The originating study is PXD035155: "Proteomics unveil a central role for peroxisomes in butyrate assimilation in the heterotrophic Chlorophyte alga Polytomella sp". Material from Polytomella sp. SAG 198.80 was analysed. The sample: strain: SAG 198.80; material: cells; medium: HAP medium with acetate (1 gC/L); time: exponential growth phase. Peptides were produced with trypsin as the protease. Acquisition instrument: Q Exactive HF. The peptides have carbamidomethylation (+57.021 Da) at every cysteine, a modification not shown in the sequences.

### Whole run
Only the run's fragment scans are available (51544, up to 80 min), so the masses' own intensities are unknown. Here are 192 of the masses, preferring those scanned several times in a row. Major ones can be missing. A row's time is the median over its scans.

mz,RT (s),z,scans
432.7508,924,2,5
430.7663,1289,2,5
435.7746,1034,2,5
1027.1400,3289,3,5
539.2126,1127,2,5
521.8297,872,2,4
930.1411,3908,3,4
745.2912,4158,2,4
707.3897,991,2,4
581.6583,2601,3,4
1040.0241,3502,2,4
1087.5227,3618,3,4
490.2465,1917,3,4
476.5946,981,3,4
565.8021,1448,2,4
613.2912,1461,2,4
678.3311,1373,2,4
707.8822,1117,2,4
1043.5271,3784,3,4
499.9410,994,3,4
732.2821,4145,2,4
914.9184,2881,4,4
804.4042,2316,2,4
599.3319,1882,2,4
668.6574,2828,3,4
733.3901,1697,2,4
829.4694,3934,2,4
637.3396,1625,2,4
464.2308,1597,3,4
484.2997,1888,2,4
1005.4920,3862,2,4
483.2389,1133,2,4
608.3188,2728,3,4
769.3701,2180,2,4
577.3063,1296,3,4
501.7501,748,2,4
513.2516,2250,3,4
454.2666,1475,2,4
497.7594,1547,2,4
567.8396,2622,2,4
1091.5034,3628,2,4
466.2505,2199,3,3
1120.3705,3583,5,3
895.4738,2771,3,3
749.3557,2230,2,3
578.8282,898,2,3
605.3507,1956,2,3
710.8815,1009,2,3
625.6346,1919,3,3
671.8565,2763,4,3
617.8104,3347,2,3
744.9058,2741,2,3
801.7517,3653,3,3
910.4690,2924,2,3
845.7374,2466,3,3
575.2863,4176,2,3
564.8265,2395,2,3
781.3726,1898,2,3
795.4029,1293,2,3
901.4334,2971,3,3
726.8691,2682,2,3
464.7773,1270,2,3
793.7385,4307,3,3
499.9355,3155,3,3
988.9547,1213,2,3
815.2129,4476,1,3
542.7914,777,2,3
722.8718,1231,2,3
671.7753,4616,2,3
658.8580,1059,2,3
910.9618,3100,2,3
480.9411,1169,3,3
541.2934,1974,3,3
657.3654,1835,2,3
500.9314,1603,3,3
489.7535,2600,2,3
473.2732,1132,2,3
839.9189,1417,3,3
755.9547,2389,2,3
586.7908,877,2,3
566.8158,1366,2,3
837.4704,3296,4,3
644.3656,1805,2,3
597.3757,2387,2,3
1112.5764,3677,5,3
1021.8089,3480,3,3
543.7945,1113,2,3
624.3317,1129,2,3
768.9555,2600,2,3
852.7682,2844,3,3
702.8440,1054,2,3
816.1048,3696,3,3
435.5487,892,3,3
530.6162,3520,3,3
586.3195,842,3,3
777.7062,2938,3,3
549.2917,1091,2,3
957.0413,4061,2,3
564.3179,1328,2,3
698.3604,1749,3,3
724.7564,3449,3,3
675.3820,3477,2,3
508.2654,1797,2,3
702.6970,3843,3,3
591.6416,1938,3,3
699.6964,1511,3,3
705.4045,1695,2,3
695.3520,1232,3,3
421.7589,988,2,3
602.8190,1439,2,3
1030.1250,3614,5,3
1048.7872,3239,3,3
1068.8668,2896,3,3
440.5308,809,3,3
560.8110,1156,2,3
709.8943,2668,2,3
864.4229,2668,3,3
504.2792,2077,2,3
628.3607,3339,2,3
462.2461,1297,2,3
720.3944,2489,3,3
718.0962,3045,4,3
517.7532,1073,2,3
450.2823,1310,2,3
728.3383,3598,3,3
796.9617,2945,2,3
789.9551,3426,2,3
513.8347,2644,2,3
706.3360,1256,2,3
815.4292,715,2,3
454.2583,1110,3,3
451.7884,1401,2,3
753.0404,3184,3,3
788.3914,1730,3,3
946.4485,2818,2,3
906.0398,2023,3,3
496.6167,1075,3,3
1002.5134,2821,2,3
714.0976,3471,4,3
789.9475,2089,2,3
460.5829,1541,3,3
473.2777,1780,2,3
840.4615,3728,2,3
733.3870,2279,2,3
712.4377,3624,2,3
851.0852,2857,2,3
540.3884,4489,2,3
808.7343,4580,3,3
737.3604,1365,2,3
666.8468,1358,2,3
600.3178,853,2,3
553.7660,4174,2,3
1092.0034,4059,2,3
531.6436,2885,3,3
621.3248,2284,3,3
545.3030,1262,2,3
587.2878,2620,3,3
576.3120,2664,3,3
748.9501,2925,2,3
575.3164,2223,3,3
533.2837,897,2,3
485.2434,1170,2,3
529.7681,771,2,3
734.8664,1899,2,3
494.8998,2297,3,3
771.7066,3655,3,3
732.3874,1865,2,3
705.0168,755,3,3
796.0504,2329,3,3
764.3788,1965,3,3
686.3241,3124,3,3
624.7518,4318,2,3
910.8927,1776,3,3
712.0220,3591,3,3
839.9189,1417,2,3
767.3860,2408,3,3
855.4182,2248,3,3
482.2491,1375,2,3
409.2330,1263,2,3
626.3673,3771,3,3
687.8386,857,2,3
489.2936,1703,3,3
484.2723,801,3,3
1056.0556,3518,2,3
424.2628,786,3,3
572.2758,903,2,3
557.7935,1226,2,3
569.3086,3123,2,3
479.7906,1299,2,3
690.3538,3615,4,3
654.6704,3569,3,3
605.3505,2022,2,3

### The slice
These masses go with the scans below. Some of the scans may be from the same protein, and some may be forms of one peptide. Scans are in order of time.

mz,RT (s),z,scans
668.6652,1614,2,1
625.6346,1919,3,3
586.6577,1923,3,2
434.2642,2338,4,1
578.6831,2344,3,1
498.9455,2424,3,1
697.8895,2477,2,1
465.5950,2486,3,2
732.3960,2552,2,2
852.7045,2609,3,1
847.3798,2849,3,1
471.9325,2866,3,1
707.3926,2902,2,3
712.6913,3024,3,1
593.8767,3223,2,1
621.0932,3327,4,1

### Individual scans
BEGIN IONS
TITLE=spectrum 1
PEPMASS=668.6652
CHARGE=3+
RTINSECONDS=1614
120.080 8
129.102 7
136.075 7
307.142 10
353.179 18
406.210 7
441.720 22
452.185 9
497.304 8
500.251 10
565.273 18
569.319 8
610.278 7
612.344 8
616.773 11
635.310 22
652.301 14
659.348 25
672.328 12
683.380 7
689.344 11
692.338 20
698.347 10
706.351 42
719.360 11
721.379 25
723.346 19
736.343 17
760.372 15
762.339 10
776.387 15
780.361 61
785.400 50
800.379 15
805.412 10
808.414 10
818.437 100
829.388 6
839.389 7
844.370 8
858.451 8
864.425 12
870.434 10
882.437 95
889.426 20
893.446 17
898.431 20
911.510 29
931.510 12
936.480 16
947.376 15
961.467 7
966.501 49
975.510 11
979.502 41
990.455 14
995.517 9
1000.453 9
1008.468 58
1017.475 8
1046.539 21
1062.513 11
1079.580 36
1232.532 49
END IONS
Identified fragments:
698.347  y5
882.437  y7 +PS
441.720  y7 2+
995.517  y8 +L
452.185  b4
565.273  b5 +L
652.301  b6 +S
723.346  b7 +A
780.361  b8 +G
893.446  b9 +I
1008.468  b10 +D
129.102  y1-H2O
818.437  y7-CH4SO
864.425  y7-H2O
762.339  b8-H2O
990.455  b10-H2O
120.080  immonium F
Best match: GHQELSAGIDLPSFEM[+15.9949]KK isolated at M+1
How sure: 0.98
Protein: 5-methyltetrahydropteroyltriglutamate--homocysteine S-methyltransferase (PPAR00522_LOCUS6265, A0A7S0UVU7, Polytomella parva)

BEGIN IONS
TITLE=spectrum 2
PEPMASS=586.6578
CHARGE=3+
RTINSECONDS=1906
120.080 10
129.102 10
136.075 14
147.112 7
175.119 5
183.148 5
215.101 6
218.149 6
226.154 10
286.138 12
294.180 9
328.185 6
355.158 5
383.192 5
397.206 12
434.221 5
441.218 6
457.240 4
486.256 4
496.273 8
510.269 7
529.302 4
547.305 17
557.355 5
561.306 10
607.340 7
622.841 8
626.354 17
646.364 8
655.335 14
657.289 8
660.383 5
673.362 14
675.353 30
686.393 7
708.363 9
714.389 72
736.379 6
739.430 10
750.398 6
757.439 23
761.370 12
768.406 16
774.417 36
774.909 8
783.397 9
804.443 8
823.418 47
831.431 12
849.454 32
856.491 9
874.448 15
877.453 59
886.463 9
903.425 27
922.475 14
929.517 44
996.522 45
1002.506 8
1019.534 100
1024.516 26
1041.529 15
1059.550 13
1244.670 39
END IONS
Identified fragments:
147.112  y1 +K
218.149  y2 +A
607.340  y5 +FLE
736.379  y6 +E
823.418  y7 +S
922.475  y8 +V
1019.534  y9 +P
510.269  y9 2+
1244.670  y11 +PK
622.841  y11 2+
673.362  y12 2+ +T
774.417  y14 2+ +TT
739.430  b7
129.102  y1-H2O
1002.506  y9-NH3
294.180  b3-H2O
496.273  b5-H2O
183.148  a2
120.080  immonium F
Best match: LPTTTPKPVSEFLEAK
How sure: 0.99
Protein: 5-methyltetrahydropteroyltriglutamate--homocysteine S-methyltransferase (PPAR00522_LOCUS6265, A0A7S0UVU7, Polytomella parva)

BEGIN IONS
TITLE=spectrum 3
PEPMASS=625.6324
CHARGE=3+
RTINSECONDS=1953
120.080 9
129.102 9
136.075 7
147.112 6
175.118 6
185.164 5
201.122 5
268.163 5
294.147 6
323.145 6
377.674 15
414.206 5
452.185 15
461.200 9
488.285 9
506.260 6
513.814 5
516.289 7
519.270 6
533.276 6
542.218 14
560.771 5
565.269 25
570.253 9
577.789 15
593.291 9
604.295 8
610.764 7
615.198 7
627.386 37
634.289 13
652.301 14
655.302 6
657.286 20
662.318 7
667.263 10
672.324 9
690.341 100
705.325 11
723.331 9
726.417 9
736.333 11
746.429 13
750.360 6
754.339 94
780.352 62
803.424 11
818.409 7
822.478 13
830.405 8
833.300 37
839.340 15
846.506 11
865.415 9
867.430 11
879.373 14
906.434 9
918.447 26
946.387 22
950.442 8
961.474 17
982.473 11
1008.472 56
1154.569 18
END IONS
Identified fragments:
147.112  y1 +K
294.147  y2 +M[+15.9949]
570.253  y4 +FE
657.286  y5 +S
754.339  y6 +P
377.674  y6 2+
867.430  y7 +L
323.145  b3 +GHQ
452.185  b4 +E
565.269  b5 +L
652.301  b6 +S
723.331  b7 +A
780.352  b8 +G
1008.472  b10 +ID
129.102  y1-H2O
506.260  y4-CH4SO
593.291  y5-CH4SO
690.341  y6-CH4SO
736.333  y6-H2O
803.424  y7-CH4SO
918.447  y8-CH4SO
634.289  b6-H2O
705.325  b7-H2O
201.122  internal LS
461.200  internal PSFE
120.080  immonium F
Best match: GHQELSAGIDLPSFEM[+15.9949]K
How sure: 0.99
Protein: 5-methyltetrahydropteroyltriglutamate--homocysteine S-methyltransferase (PPAR00522_LOCUS6265, A0A7S0UVU7, Polytomella parva)

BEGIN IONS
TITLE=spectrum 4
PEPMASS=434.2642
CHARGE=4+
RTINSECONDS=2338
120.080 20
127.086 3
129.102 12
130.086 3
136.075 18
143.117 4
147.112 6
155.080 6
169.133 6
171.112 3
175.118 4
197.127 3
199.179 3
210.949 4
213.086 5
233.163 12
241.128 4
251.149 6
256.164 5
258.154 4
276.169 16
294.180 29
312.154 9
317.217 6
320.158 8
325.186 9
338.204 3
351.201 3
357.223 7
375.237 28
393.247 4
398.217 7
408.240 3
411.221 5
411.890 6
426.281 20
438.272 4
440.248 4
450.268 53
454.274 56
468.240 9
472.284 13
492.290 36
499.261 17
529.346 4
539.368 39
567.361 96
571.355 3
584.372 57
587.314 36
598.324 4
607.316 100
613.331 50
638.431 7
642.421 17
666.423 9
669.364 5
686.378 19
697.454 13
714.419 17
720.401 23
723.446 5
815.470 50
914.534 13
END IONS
Identified fragments:
147.112  y1 +K
317.217  y3 +IG
714.419  y6 +FLH
815.470  y7 +T
408.240  y7 2+
914.534  y8 +V
258.154  b2 +TR
454.274  b4 +PV
567.361  b5 +L
666.423  b6 +V
723.446  b7 +G
129.102  y1-H2O
130.086  y1-NH3
241.128  b2-NH3
426.281  a4
638.431  a6
398.217  internal FLH
499.261  internal TFLH
120.080  immonium F
Best match: TRPVLVGPVTFLHIGK
How sure: 0.98
Protein: 5-methyltetrahydropteroyltriglutamate--homocysteine S-methyltransferase (PPAR00522_LOCUS6265, A0A7S0UVU7, Polytomella parva)

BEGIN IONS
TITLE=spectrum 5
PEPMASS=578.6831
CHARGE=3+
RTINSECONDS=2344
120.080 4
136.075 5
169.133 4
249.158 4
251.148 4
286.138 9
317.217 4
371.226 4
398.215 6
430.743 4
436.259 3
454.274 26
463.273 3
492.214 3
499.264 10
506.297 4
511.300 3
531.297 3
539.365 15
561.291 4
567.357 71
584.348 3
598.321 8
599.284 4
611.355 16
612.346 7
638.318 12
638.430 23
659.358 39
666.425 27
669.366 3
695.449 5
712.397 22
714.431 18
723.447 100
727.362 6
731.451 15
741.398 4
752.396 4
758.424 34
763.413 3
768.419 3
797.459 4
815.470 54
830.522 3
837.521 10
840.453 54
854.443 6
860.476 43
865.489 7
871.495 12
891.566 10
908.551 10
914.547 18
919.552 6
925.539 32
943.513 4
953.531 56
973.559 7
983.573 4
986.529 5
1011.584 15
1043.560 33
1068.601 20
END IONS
Same neutral mass as scan 4, in a different charge state and at about the same time. The peaks in common include that scan's b4, b5, b6, b7, y3, y6, y7 and y8.
Identified fragments:
317.217  y3 +IGK
714.431  y6 +FLH
815.470  y7 +T
914.547  y8 +V
1011.584  y9 +P
506.297  y9 2+
1068.601  y10 +G
454.274  b4
567.357  b5 +L
666.425  b6 +V
723.447  b7 +G
919.552  b9 +PV
584.348  b11 2+ +TF
797.459  y7-H2O
436.259  b4-H2O
539.365  a5
638.430  a6
695.449  a7
891.566  a9
398.215  internal FLH
499.264  internal TFLH
511.300  internal FLHI
120.080  immonium F
Best match: TRPVLVGPVTFLHIGK
How sure: 0.99
Protein: 5-methyltetrahydropteroyltriglutamate--homocysteine S-methyltransferase (PPAR00522_LOCUS6265, A0A7S0UVU7, Polytomella parva)
Looks chimeric with: IGDIVGAGWIR/2 at m/z 578.82, with b3 286.138, y4 531.297, y6 659.358, y7 758.424, y9 986.529, y10 1043.560

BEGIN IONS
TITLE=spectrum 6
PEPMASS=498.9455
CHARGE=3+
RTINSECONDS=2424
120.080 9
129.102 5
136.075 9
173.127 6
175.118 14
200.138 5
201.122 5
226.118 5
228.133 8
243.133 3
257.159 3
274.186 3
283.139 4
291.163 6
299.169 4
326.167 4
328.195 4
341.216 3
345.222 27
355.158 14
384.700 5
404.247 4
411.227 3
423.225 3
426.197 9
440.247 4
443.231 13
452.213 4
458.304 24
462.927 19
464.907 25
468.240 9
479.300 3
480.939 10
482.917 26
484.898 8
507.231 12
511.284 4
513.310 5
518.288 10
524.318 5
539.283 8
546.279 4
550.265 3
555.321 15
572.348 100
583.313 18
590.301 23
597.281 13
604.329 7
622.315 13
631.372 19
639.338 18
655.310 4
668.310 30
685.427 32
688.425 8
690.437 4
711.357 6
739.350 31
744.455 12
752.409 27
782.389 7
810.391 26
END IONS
Identified fragments:
175.118  y1 +R
274.186  y2 +V
345.222  y3 +A
458.304  y4 +I
572.348  y5 +N
685.427  y6 +I
426.197  b4
539.283  b5 +L
668.310  b6 +E
739.350  b7 +A
810.391  b8 +A
257.159  y2-NH3
328.195  y3-NH3
555.321  y5-NH3
511.284  a5
299.169  internal AIN
341.216  internal INI
355.158  internal PQE
468.240  internal PQEL
597.281  internal PQELE
Best match: APQELEAAINIAVR
How sure: 0.99
Protein: 5-methyltetrahydropteroyltriglutamate--homocysteine S-methyltransferase (PPAR00522_LOCUS6265, A0A7S0UVU7, Polytomella parva)

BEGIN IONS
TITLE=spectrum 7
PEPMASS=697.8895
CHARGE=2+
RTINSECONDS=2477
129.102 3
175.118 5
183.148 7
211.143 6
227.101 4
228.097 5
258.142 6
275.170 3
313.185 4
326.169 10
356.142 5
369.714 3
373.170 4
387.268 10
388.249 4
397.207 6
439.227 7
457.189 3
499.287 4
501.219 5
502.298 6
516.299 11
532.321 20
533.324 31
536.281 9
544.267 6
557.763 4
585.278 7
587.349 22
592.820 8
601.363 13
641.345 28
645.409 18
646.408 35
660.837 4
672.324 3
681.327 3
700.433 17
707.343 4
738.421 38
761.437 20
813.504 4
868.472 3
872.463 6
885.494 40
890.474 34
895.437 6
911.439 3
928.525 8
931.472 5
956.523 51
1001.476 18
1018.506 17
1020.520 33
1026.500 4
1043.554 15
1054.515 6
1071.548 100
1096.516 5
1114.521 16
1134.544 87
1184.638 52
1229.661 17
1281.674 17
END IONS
Identified fragments:
175.118  y1 +R
387.268  y3 +LV
502.298  y4 +D
601.363  y5 +V
738.421  y6 +H
369.714  y6 2+
885.494  y7 +F
956.523  y8 +A
1071.548  y9 +D
536.281  y9 2+
1184.638  y10 +I
592.820  y10 2+
1281.674  y11 +P
641.345  y11 2+
211.143  b2 +LP
868.472  y7-NH3
1054.515  y9-NH3
183.148  a2
326.169  internal PID
397.207  internal PIDA
681.327  internal PIDAFH
Best match: LPIDAFHVDLVR
How sure: 0.99
Protein: 5-methyltetrahydropteroyltriglutamate--homocysteine S-methyltransferase (PPAR00522_LOCUS6265, A0A7S0UVU7, Polytomella parva)

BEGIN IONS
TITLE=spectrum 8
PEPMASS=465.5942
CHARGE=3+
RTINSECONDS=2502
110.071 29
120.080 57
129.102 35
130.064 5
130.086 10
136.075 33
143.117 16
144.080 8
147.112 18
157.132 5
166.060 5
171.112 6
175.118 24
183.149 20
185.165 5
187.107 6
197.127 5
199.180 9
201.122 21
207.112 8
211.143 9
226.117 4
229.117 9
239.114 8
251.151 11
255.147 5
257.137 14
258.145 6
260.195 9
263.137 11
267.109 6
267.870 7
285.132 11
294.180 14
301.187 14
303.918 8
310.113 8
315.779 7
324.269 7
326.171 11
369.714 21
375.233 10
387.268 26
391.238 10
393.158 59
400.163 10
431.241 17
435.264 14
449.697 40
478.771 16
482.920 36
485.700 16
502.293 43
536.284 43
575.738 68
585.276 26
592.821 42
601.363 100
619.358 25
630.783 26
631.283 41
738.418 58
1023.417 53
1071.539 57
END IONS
Same neutral mass as scan 7, at another charge and at about the same time. The peaks in common include scan 7's y3, y4, y5, y6, y6 2+, y9, y9 2+ and y10 2+.
Identified fragments:
175.118  y1 +R
387.268  y3 +LV
502.293  y4 +D
601.363  y5 +V
301.187  y5 2+
738.418  y6 +H
369.714  y6 2+
478.771  y8 2+ +AF
1071.539  y9 +D
536.284  y9 2+
592.821  y10 2+ +I
211.143  b2 +LP
183.149  a2
201.122  internal ID-CO
229.117  internal ID
257.137  internal FH-CO
285.132  internal FH
326.171  internal PID
110.071  immonium H
120.080  immonium F
Best match: LPIDAFHVDLVR
How sure: 0.99
Protein: 5-methyltetrahydropteroyltriglutamate--homocysteine S-methyltransferase (PPAR00522_LOCUS6265, A0A7S0UVU7, Polytomella parva)

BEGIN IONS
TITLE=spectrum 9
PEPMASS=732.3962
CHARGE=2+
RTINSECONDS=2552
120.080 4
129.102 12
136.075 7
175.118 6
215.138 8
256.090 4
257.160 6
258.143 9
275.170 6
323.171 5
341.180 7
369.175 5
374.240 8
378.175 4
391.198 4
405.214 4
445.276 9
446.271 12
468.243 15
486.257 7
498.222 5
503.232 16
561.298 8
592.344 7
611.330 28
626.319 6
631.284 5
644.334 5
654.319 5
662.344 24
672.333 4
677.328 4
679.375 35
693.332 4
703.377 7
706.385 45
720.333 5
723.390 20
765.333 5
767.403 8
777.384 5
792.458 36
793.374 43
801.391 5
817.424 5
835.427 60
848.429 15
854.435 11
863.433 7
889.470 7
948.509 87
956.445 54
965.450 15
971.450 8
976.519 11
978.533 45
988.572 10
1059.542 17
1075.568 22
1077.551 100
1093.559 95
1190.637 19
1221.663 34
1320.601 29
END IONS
Identified fragments:
275.170  y2 +QK
374.240  y3 +V
445.276  y4 +A
592.344  y5 +F
679.375  y6 +S
792.458  y7 +L
978.533  y8 +W
1093.559  y9 +D
1221.663  y10 +K
611.330  y10 2+
486.257  b4
672.333  b5 +W
129.102  y1-H2O
257.160  y2-H2O
258.143  y2-NH3
662.344  y6-NH3
1075.568  y9-H2O
468.243  b4-H2O
654.319  b5-H2O
767.403  b6-H2O
854.435  b7-H2O
215.138  a2
644.334  a5
723.390  precursor-H2O 2+
405.214  internal SFAV
120.080  immonium F
Best match: EIKDWLSFAVQK
How sure: 0.99
Protein: 5-methyltetrahydropteroyltriglutamate--homocysteine S-methyltransferase (PPAR00522_LOCUS6265, A0A7S0UVU7, Polytomella parva)

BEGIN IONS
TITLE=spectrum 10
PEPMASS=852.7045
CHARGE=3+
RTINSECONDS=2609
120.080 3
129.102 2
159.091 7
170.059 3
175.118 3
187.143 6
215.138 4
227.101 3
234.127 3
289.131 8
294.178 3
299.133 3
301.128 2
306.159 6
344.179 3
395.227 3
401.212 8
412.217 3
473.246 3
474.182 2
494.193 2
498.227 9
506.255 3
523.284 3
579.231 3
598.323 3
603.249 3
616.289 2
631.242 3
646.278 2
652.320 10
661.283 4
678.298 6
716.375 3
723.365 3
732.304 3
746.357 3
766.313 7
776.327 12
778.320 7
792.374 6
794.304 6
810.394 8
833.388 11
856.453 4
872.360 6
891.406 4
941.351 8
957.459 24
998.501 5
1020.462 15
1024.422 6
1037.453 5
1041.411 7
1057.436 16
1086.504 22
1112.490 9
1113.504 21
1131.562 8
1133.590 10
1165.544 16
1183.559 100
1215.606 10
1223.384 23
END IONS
Identified fragments:
294.178  y2 +FK
395.227  y3 +T
523.284  y4 +Q
652.320  y5 +E
723.365  y6 +A
810.394  y7 +S
957.459  y8 +F
1086.504  y9 +E
1183.559  y10 +P
129.102  y1-H2O
506.255  y4-NH3
792.374  y7-H2O
1165.544  y10-H2O
474.182  b7-NH3 2+
306.159  a2
227.101  internal PE
301.128  internal YH
661.283  internal PEFSAE
120.080  immonium F
159.091  immonium W
Best match: WFDTNYHYM[+15.9949]VPEFSAEQTFK
How sure: 0.90
Protein: 5-methyltetrahydropteroyltriglutamate--homocysteine S-methyltransferase (PPAR00522_LOCUS6265, A0A7S0UVU7, Polytomella parva)

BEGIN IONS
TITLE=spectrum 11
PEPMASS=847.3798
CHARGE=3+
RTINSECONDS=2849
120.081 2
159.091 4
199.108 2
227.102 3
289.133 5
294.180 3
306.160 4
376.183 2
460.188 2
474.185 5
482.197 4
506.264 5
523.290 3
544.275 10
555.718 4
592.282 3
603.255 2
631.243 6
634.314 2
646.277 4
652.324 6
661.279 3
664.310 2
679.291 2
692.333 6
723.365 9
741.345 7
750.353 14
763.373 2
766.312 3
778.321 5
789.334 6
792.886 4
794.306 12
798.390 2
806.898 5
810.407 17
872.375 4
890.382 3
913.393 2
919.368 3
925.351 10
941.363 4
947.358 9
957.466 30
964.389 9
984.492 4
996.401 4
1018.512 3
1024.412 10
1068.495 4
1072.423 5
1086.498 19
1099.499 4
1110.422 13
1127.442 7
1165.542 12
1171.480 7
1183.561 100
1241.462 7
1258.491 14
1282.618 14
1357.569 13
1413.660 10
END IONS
Compared with scan 10, this peptide measures about 15.97 Da lighter. The peaks in common include that scan's y2, y4, y5, y6, y7, y8, y9 and y10.
Identified fragments:
294.180  y2 +FK
523.290  y4 +QT
652.324  y5 +E
723.365  y6 +A
810.407  y7 +S
957.466  y8 +F
1086.498  y9 +E
1183.561  y10 +P
592.282  y10 2+
1282.618  y11 +V
1413.660  y12 +M
964.389  b7
1127.442  b8 +Y
1258.491  b9 +M
1357.569  b10 +V
679.291  b10 2+
506.264  y4-NH3
634.314  y5-H2O
1068.495  y9-H2O
1165.542  y10-H2O
947.358  b7-NH3
474.185  b7-NH3 2+
1110.422  b8-NH3
555.718  b8-NH3 2+
1241.462  b9-NH3
306.160  a2
199.108  internal PE-CO
227.102  internal PE
661.279  internal PEFSAE
120.081  immonium F
159.091  immonium W
Best match: WFDTNYHYMVPEFSAEQTFK
How sure: 0.99
Protein: 5-methyltetrahydropteroyltriglutamate--homocysteine S-methyltransferase (PPAR00522_LOCUS6265, A0A7S0UVU7, Polytomella parva)

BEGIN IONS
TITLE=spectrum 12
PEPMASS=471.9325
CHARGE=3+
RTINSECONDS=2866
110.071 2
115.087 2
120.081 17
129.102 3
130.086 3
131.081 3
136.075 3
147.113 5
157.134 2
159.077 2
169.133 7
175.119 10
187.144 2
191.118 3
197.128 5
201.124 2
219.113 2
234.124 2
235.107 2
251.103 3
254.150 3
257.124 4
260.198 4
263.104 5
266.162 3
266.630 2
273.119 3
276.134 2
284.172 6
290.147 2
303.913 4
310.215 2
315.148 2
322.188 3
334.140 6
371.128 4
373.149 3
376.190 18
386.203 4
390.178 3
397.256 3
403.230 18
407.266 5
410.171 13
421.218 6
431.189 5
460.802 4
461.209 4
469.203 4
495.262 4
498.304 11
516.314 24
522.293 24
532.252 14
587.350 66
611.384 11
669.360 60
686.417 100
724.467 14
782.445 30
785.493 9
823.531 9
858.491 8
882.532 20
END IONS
Identified fragments:
175.119  y1 +R
290.147  y2 +D
403.230  y3 +L
516.314  y4 +L
587.350  y5 +A
686.417  y6 +V
785.493  y7 +V
882.532  y8 +P
257.124  b3 +AAN
532.252  b5 +FQ
273.119  y2-NH3
386.203  y3-NH3
498.304  y4-H2O
115.087  a2
169.133  internal PV-CO
197.128  internal PV
276.134  internal FQ
390.178  internal NFQ
120.081  immonium F
Best match: AANFQPVVALLDR
How sure: 0.99
Protein: 5-methyltetrahydropteroyltriglutamate--homocysteine S-methyltransferase (PPAR00522_LOCUS6265, A0A7S0UVU7, Polytomella parva)

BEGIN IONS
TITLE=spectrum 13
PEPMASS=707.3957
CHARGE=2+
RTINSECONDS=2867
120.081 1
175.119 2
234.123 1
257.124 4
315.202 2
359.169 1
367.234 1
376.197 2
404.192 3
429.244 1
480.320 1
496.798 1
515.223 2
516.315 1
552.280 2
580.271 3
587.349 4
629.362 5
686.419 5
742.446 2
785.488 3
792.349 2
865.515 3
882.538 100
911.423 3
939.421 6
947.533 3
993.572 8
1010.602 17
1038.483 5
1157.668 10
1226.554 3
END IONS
The same neutral mass as scan 12, at another charge and at about the same time. The peaks in common include scan 12's b3, y1, y4, y5, y6, y7 and y8.
Identified fragments:
175.119  y1 +R
516.315  y4 +LLD
587.349  y5 +A
686.419  y6 +V
785.488  y7 +V
882.538  y8 +P
1010.602  y9 +Q
1157.668  y10 +F
257.124  b3 +AAN
404.192  b4 +F
865.515  y8-NH3
993.572  y9-NH3
496.798  y9-H2O 2+
515.223  b5-NH3
376.197  a4
367.234  internal PVVA
480.320  internal PVVAL
120.081  immonium F
Best match: AANFQPVVALLDR
How sure: 0.99
Protein: 5-methyltetrahydropteroyltriglutamate--homocysteine S-methyltransferase (PPAR00522_LOCUS6265, A0A7S0UVU7, Polytomella parva)

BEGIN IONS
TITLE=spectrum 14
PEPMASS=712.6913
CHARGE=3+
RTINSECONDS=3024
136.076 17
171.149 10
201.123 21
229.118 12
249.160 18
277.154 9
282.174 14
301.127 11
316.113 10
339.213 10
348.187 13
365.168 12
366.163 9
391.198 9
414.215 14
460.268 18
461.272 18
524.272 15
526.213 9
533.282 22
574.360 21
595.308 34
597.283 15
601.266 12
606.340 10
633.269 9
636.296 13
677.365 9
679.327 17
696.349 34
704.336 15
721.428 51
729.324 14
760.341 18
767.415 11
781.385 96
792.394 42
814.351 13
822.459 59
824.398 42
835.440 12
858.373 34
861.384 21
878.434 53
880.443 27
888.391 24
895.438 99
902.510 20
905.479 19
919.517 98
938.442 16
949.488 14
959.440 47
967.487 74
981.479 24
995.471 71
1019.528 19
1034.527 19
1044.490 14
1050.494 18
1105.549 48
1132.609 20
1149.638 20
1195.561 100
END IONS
Identified fragments:
597.283  y5
760.341  y6 +Y
888.391  y7 +Q
959.440  y8 +A
301.127  b2 +YH
414.215  b3 +L
967.487  b9
981.479  b18 2+
533.282  y5-CH4SO
824.398  y7-CH4SO
895.438  y8-CH4SO
677.365  b6-H2O
835.440  b8-H2O
949.488  b9-H2O
524.272  b10-NH3 2+
136.076  immonium Y
Best match: YHLPALASNPLAQYFAM[+15.9949]GR
How sure: 0.90
Protein: 5-methyltetrahydropteroyltriglutamate--homocysteine S-methyltransferase (PPAR00522_LOCUS6265, A0A7S0UVU7, Polytomella parva)

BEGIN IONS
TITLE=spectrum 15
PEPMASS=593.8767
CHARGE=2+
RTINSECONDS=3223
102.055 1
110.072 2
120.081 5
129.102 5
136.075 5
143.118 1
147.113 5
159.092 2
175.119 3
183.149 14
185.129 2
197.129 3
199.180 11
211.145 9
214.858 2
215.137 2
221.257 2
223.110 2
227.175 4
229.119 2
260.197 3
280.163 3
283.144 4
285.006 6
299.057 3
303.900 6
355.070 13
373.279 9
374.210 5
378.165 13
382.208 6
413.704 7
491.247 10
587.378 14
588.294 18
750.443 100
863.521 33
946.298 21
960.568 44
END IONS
Identified fragments:
147.113  y1 +K
260.197  y2 +I
373.279  y3 +L
587.378  y5 +VD
750.443  y6 +Y
863.521  y7 +L
960.568  y8 +P
227.175  b2 +LL
129.102  y1-H2O
199.180  a2
183.149  internal LP-CO
211.145  internal LP
229.119  internal DL
378.165  internal YVD
491.247  internal LYVD
136.075  immonium Y
Best match: LLPLYVDLIK
How sure: 0.99
Protein: 5-methyltetrahydropteroyltriglutamate--homocysteine S-methyltransferase (PPAR00522_LOCUS6265, A0A7S0UVU7, Polytomella parva)

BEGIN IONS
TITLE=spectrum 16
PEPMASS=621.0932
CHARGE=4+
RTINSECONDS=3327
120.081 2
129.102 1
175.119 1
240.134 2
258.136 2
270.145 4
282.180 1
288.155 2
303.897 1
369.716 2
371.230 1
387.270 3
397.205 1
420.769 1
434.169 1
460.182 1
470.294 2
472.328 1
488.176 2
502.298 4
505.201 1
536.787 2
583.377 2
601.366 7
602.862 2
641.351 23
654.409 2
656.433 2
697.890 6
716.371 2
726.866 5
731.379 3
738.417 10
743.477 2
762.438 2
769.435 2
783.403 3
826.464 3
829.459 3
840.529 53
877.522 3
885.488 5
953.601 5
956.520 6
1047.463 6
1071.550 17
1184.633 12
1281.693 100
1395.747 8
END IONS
Against scan 7, the neutral mass is about 1086.58 Da heavier. Recurring here: that scan's y6, y6 2+, y7, y8, y9, y10, y11 and y11 2+.
Identified fragments:
175.119  y1 +R
387.270  y3 +LV
502.298  y4 +D
601.366  y5 +V
738.417  y6 +H
369.716  y6 2+
885.488  y7 +F
956.520  y8 +A
1071.550  y9 +D
1184.633  y10 +I
1281.693  y11 +P
641.351  y11 2+
697.890  y12 2+ +L
826.464  y14 2+ +EK
731.379  b7
371.230  internal EKL
397.205  internal PIDA
434.169  internal GDNF
470.294  internal IVEK
120.081  immonium F
Best match: LGDNFAIVEKLPIDAFHVDLVR
How sure: 0.99
Protein: 5-methyltetrahydropteroyltriglutamate--homocysteine S-methyltransferase (PPAR00522_LOCUS6265, A0A7S0UVU7, Polytomella parva)

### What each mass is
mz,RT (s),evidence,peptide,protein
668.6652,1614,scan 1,GHQELSAGIDLPSFEM[+15.9949]KK isolated at M+1,5-methyltetrahydropteroyltriglutamate--homocysteine S-methyltransferase (A0A7S0UVU7)
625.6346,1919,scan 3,GHQELSAGIDLPSFEM[+15.9949]K,5-methyltetrahydropteroyltriglutamate--homocysteine S-methyltransferase (A0A7S0UVU7)
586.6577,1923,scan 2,LPTTTPKPVSEFLEAK,5-methyltetrahydropteroyltriglutamate--homocysteine S-methyltransferase (A0A7S0UVU7)
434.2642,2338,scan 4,TRPVLVGPVTFLHIGK,5-methyltetrahydropteroyltriglutamate--homocysteine S-methyltransferase (A0A7S0UVU7)
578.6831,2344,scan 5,TRPVLVGPVTFLHIGK,5-methyltetrahydropteroyltriglutamate--homocysteine S-methyltransferase (A0A7S0UVU7)
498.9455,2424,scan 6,APQELEAAINIAVR,5-methyltetrahydropteroyltriglutamate--homocysteine S-methyltransferase (A0A7S0UVU7)
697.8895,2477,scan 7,LPIDAFHVDLVR,5-methyltetrahydropteroyltriglutamate--homocysteine S-methyltransferase (A0A7S0UVU7)
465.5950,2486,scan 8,LPIDAFHVDLVR,5-methyltetrahydropteroyltriglutamate--homocysteine S-methyltransferase (A0A7S0UVU7)
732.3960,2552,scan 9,EIKDWLSFAVQK,5-methyltetrahydropteroyltriglutamate--homocysteine S-methyltransferase (A0A7S0UVU7)
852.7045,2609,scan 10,WFDTNYHYM[+15.9949]VPEFSAEQTFK,5-methyltetrahydropteroyltriglutamate--homocysteine S-methyltransferase (A0A7S0UVU7)
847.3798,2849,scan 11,WFDTNYHYMVPEFSAEQTFK,5-methyltetrahydropteroyltriglutamate--homocysteine S-methyltransferase (A0A7S0UVU7)
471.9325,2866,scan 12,AANFQPVVALLDR,5-methyltetrahydropteroyltriglutamate--homocysteine S-methyltransferase (A0A7S0UVU7)
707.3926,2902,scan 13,AANFQPVVALLDR,5-methyltetrahydropteroyltriglutamate--homocysteine S-methyltransferase (A0A7S0UVU7)
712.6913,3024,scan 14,YHLPALASNPLAQYFAM[+15.9949]GR,5-methyltetrahydropteroyltriglutamate--homocysteine S-methyltransferase (A0A7S0UVU7)
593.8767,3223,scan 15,LLPLYVDLIK,5-methyltetrahydropteroyltriglutamate--homocysteine S-methyltransferase (A0A7S0UVU7)
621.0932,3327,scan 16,LGDNFAIVEKLPIDAFHVDLVR,5-methyltetrahydropteroyltriglutamate--homocysteine S-methyltransferase (A0A7S0UVU7)

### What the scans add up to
- Scans 1, 2, 3, 4, 5, 6, 7, 8, 9, 10, 11, 12, 13, 14, 15 and 16: 12 peptides of 5-methyltetrahydropteroyltriglutamate--homocysteine S-methyltransferase (PPAR00522_LOCUS6265, A0A7S0UVU7, Polytomella parva). These scans cover residues 87-159, 165-180, 183-205, 258-293 and 365-376 of its 828 residues.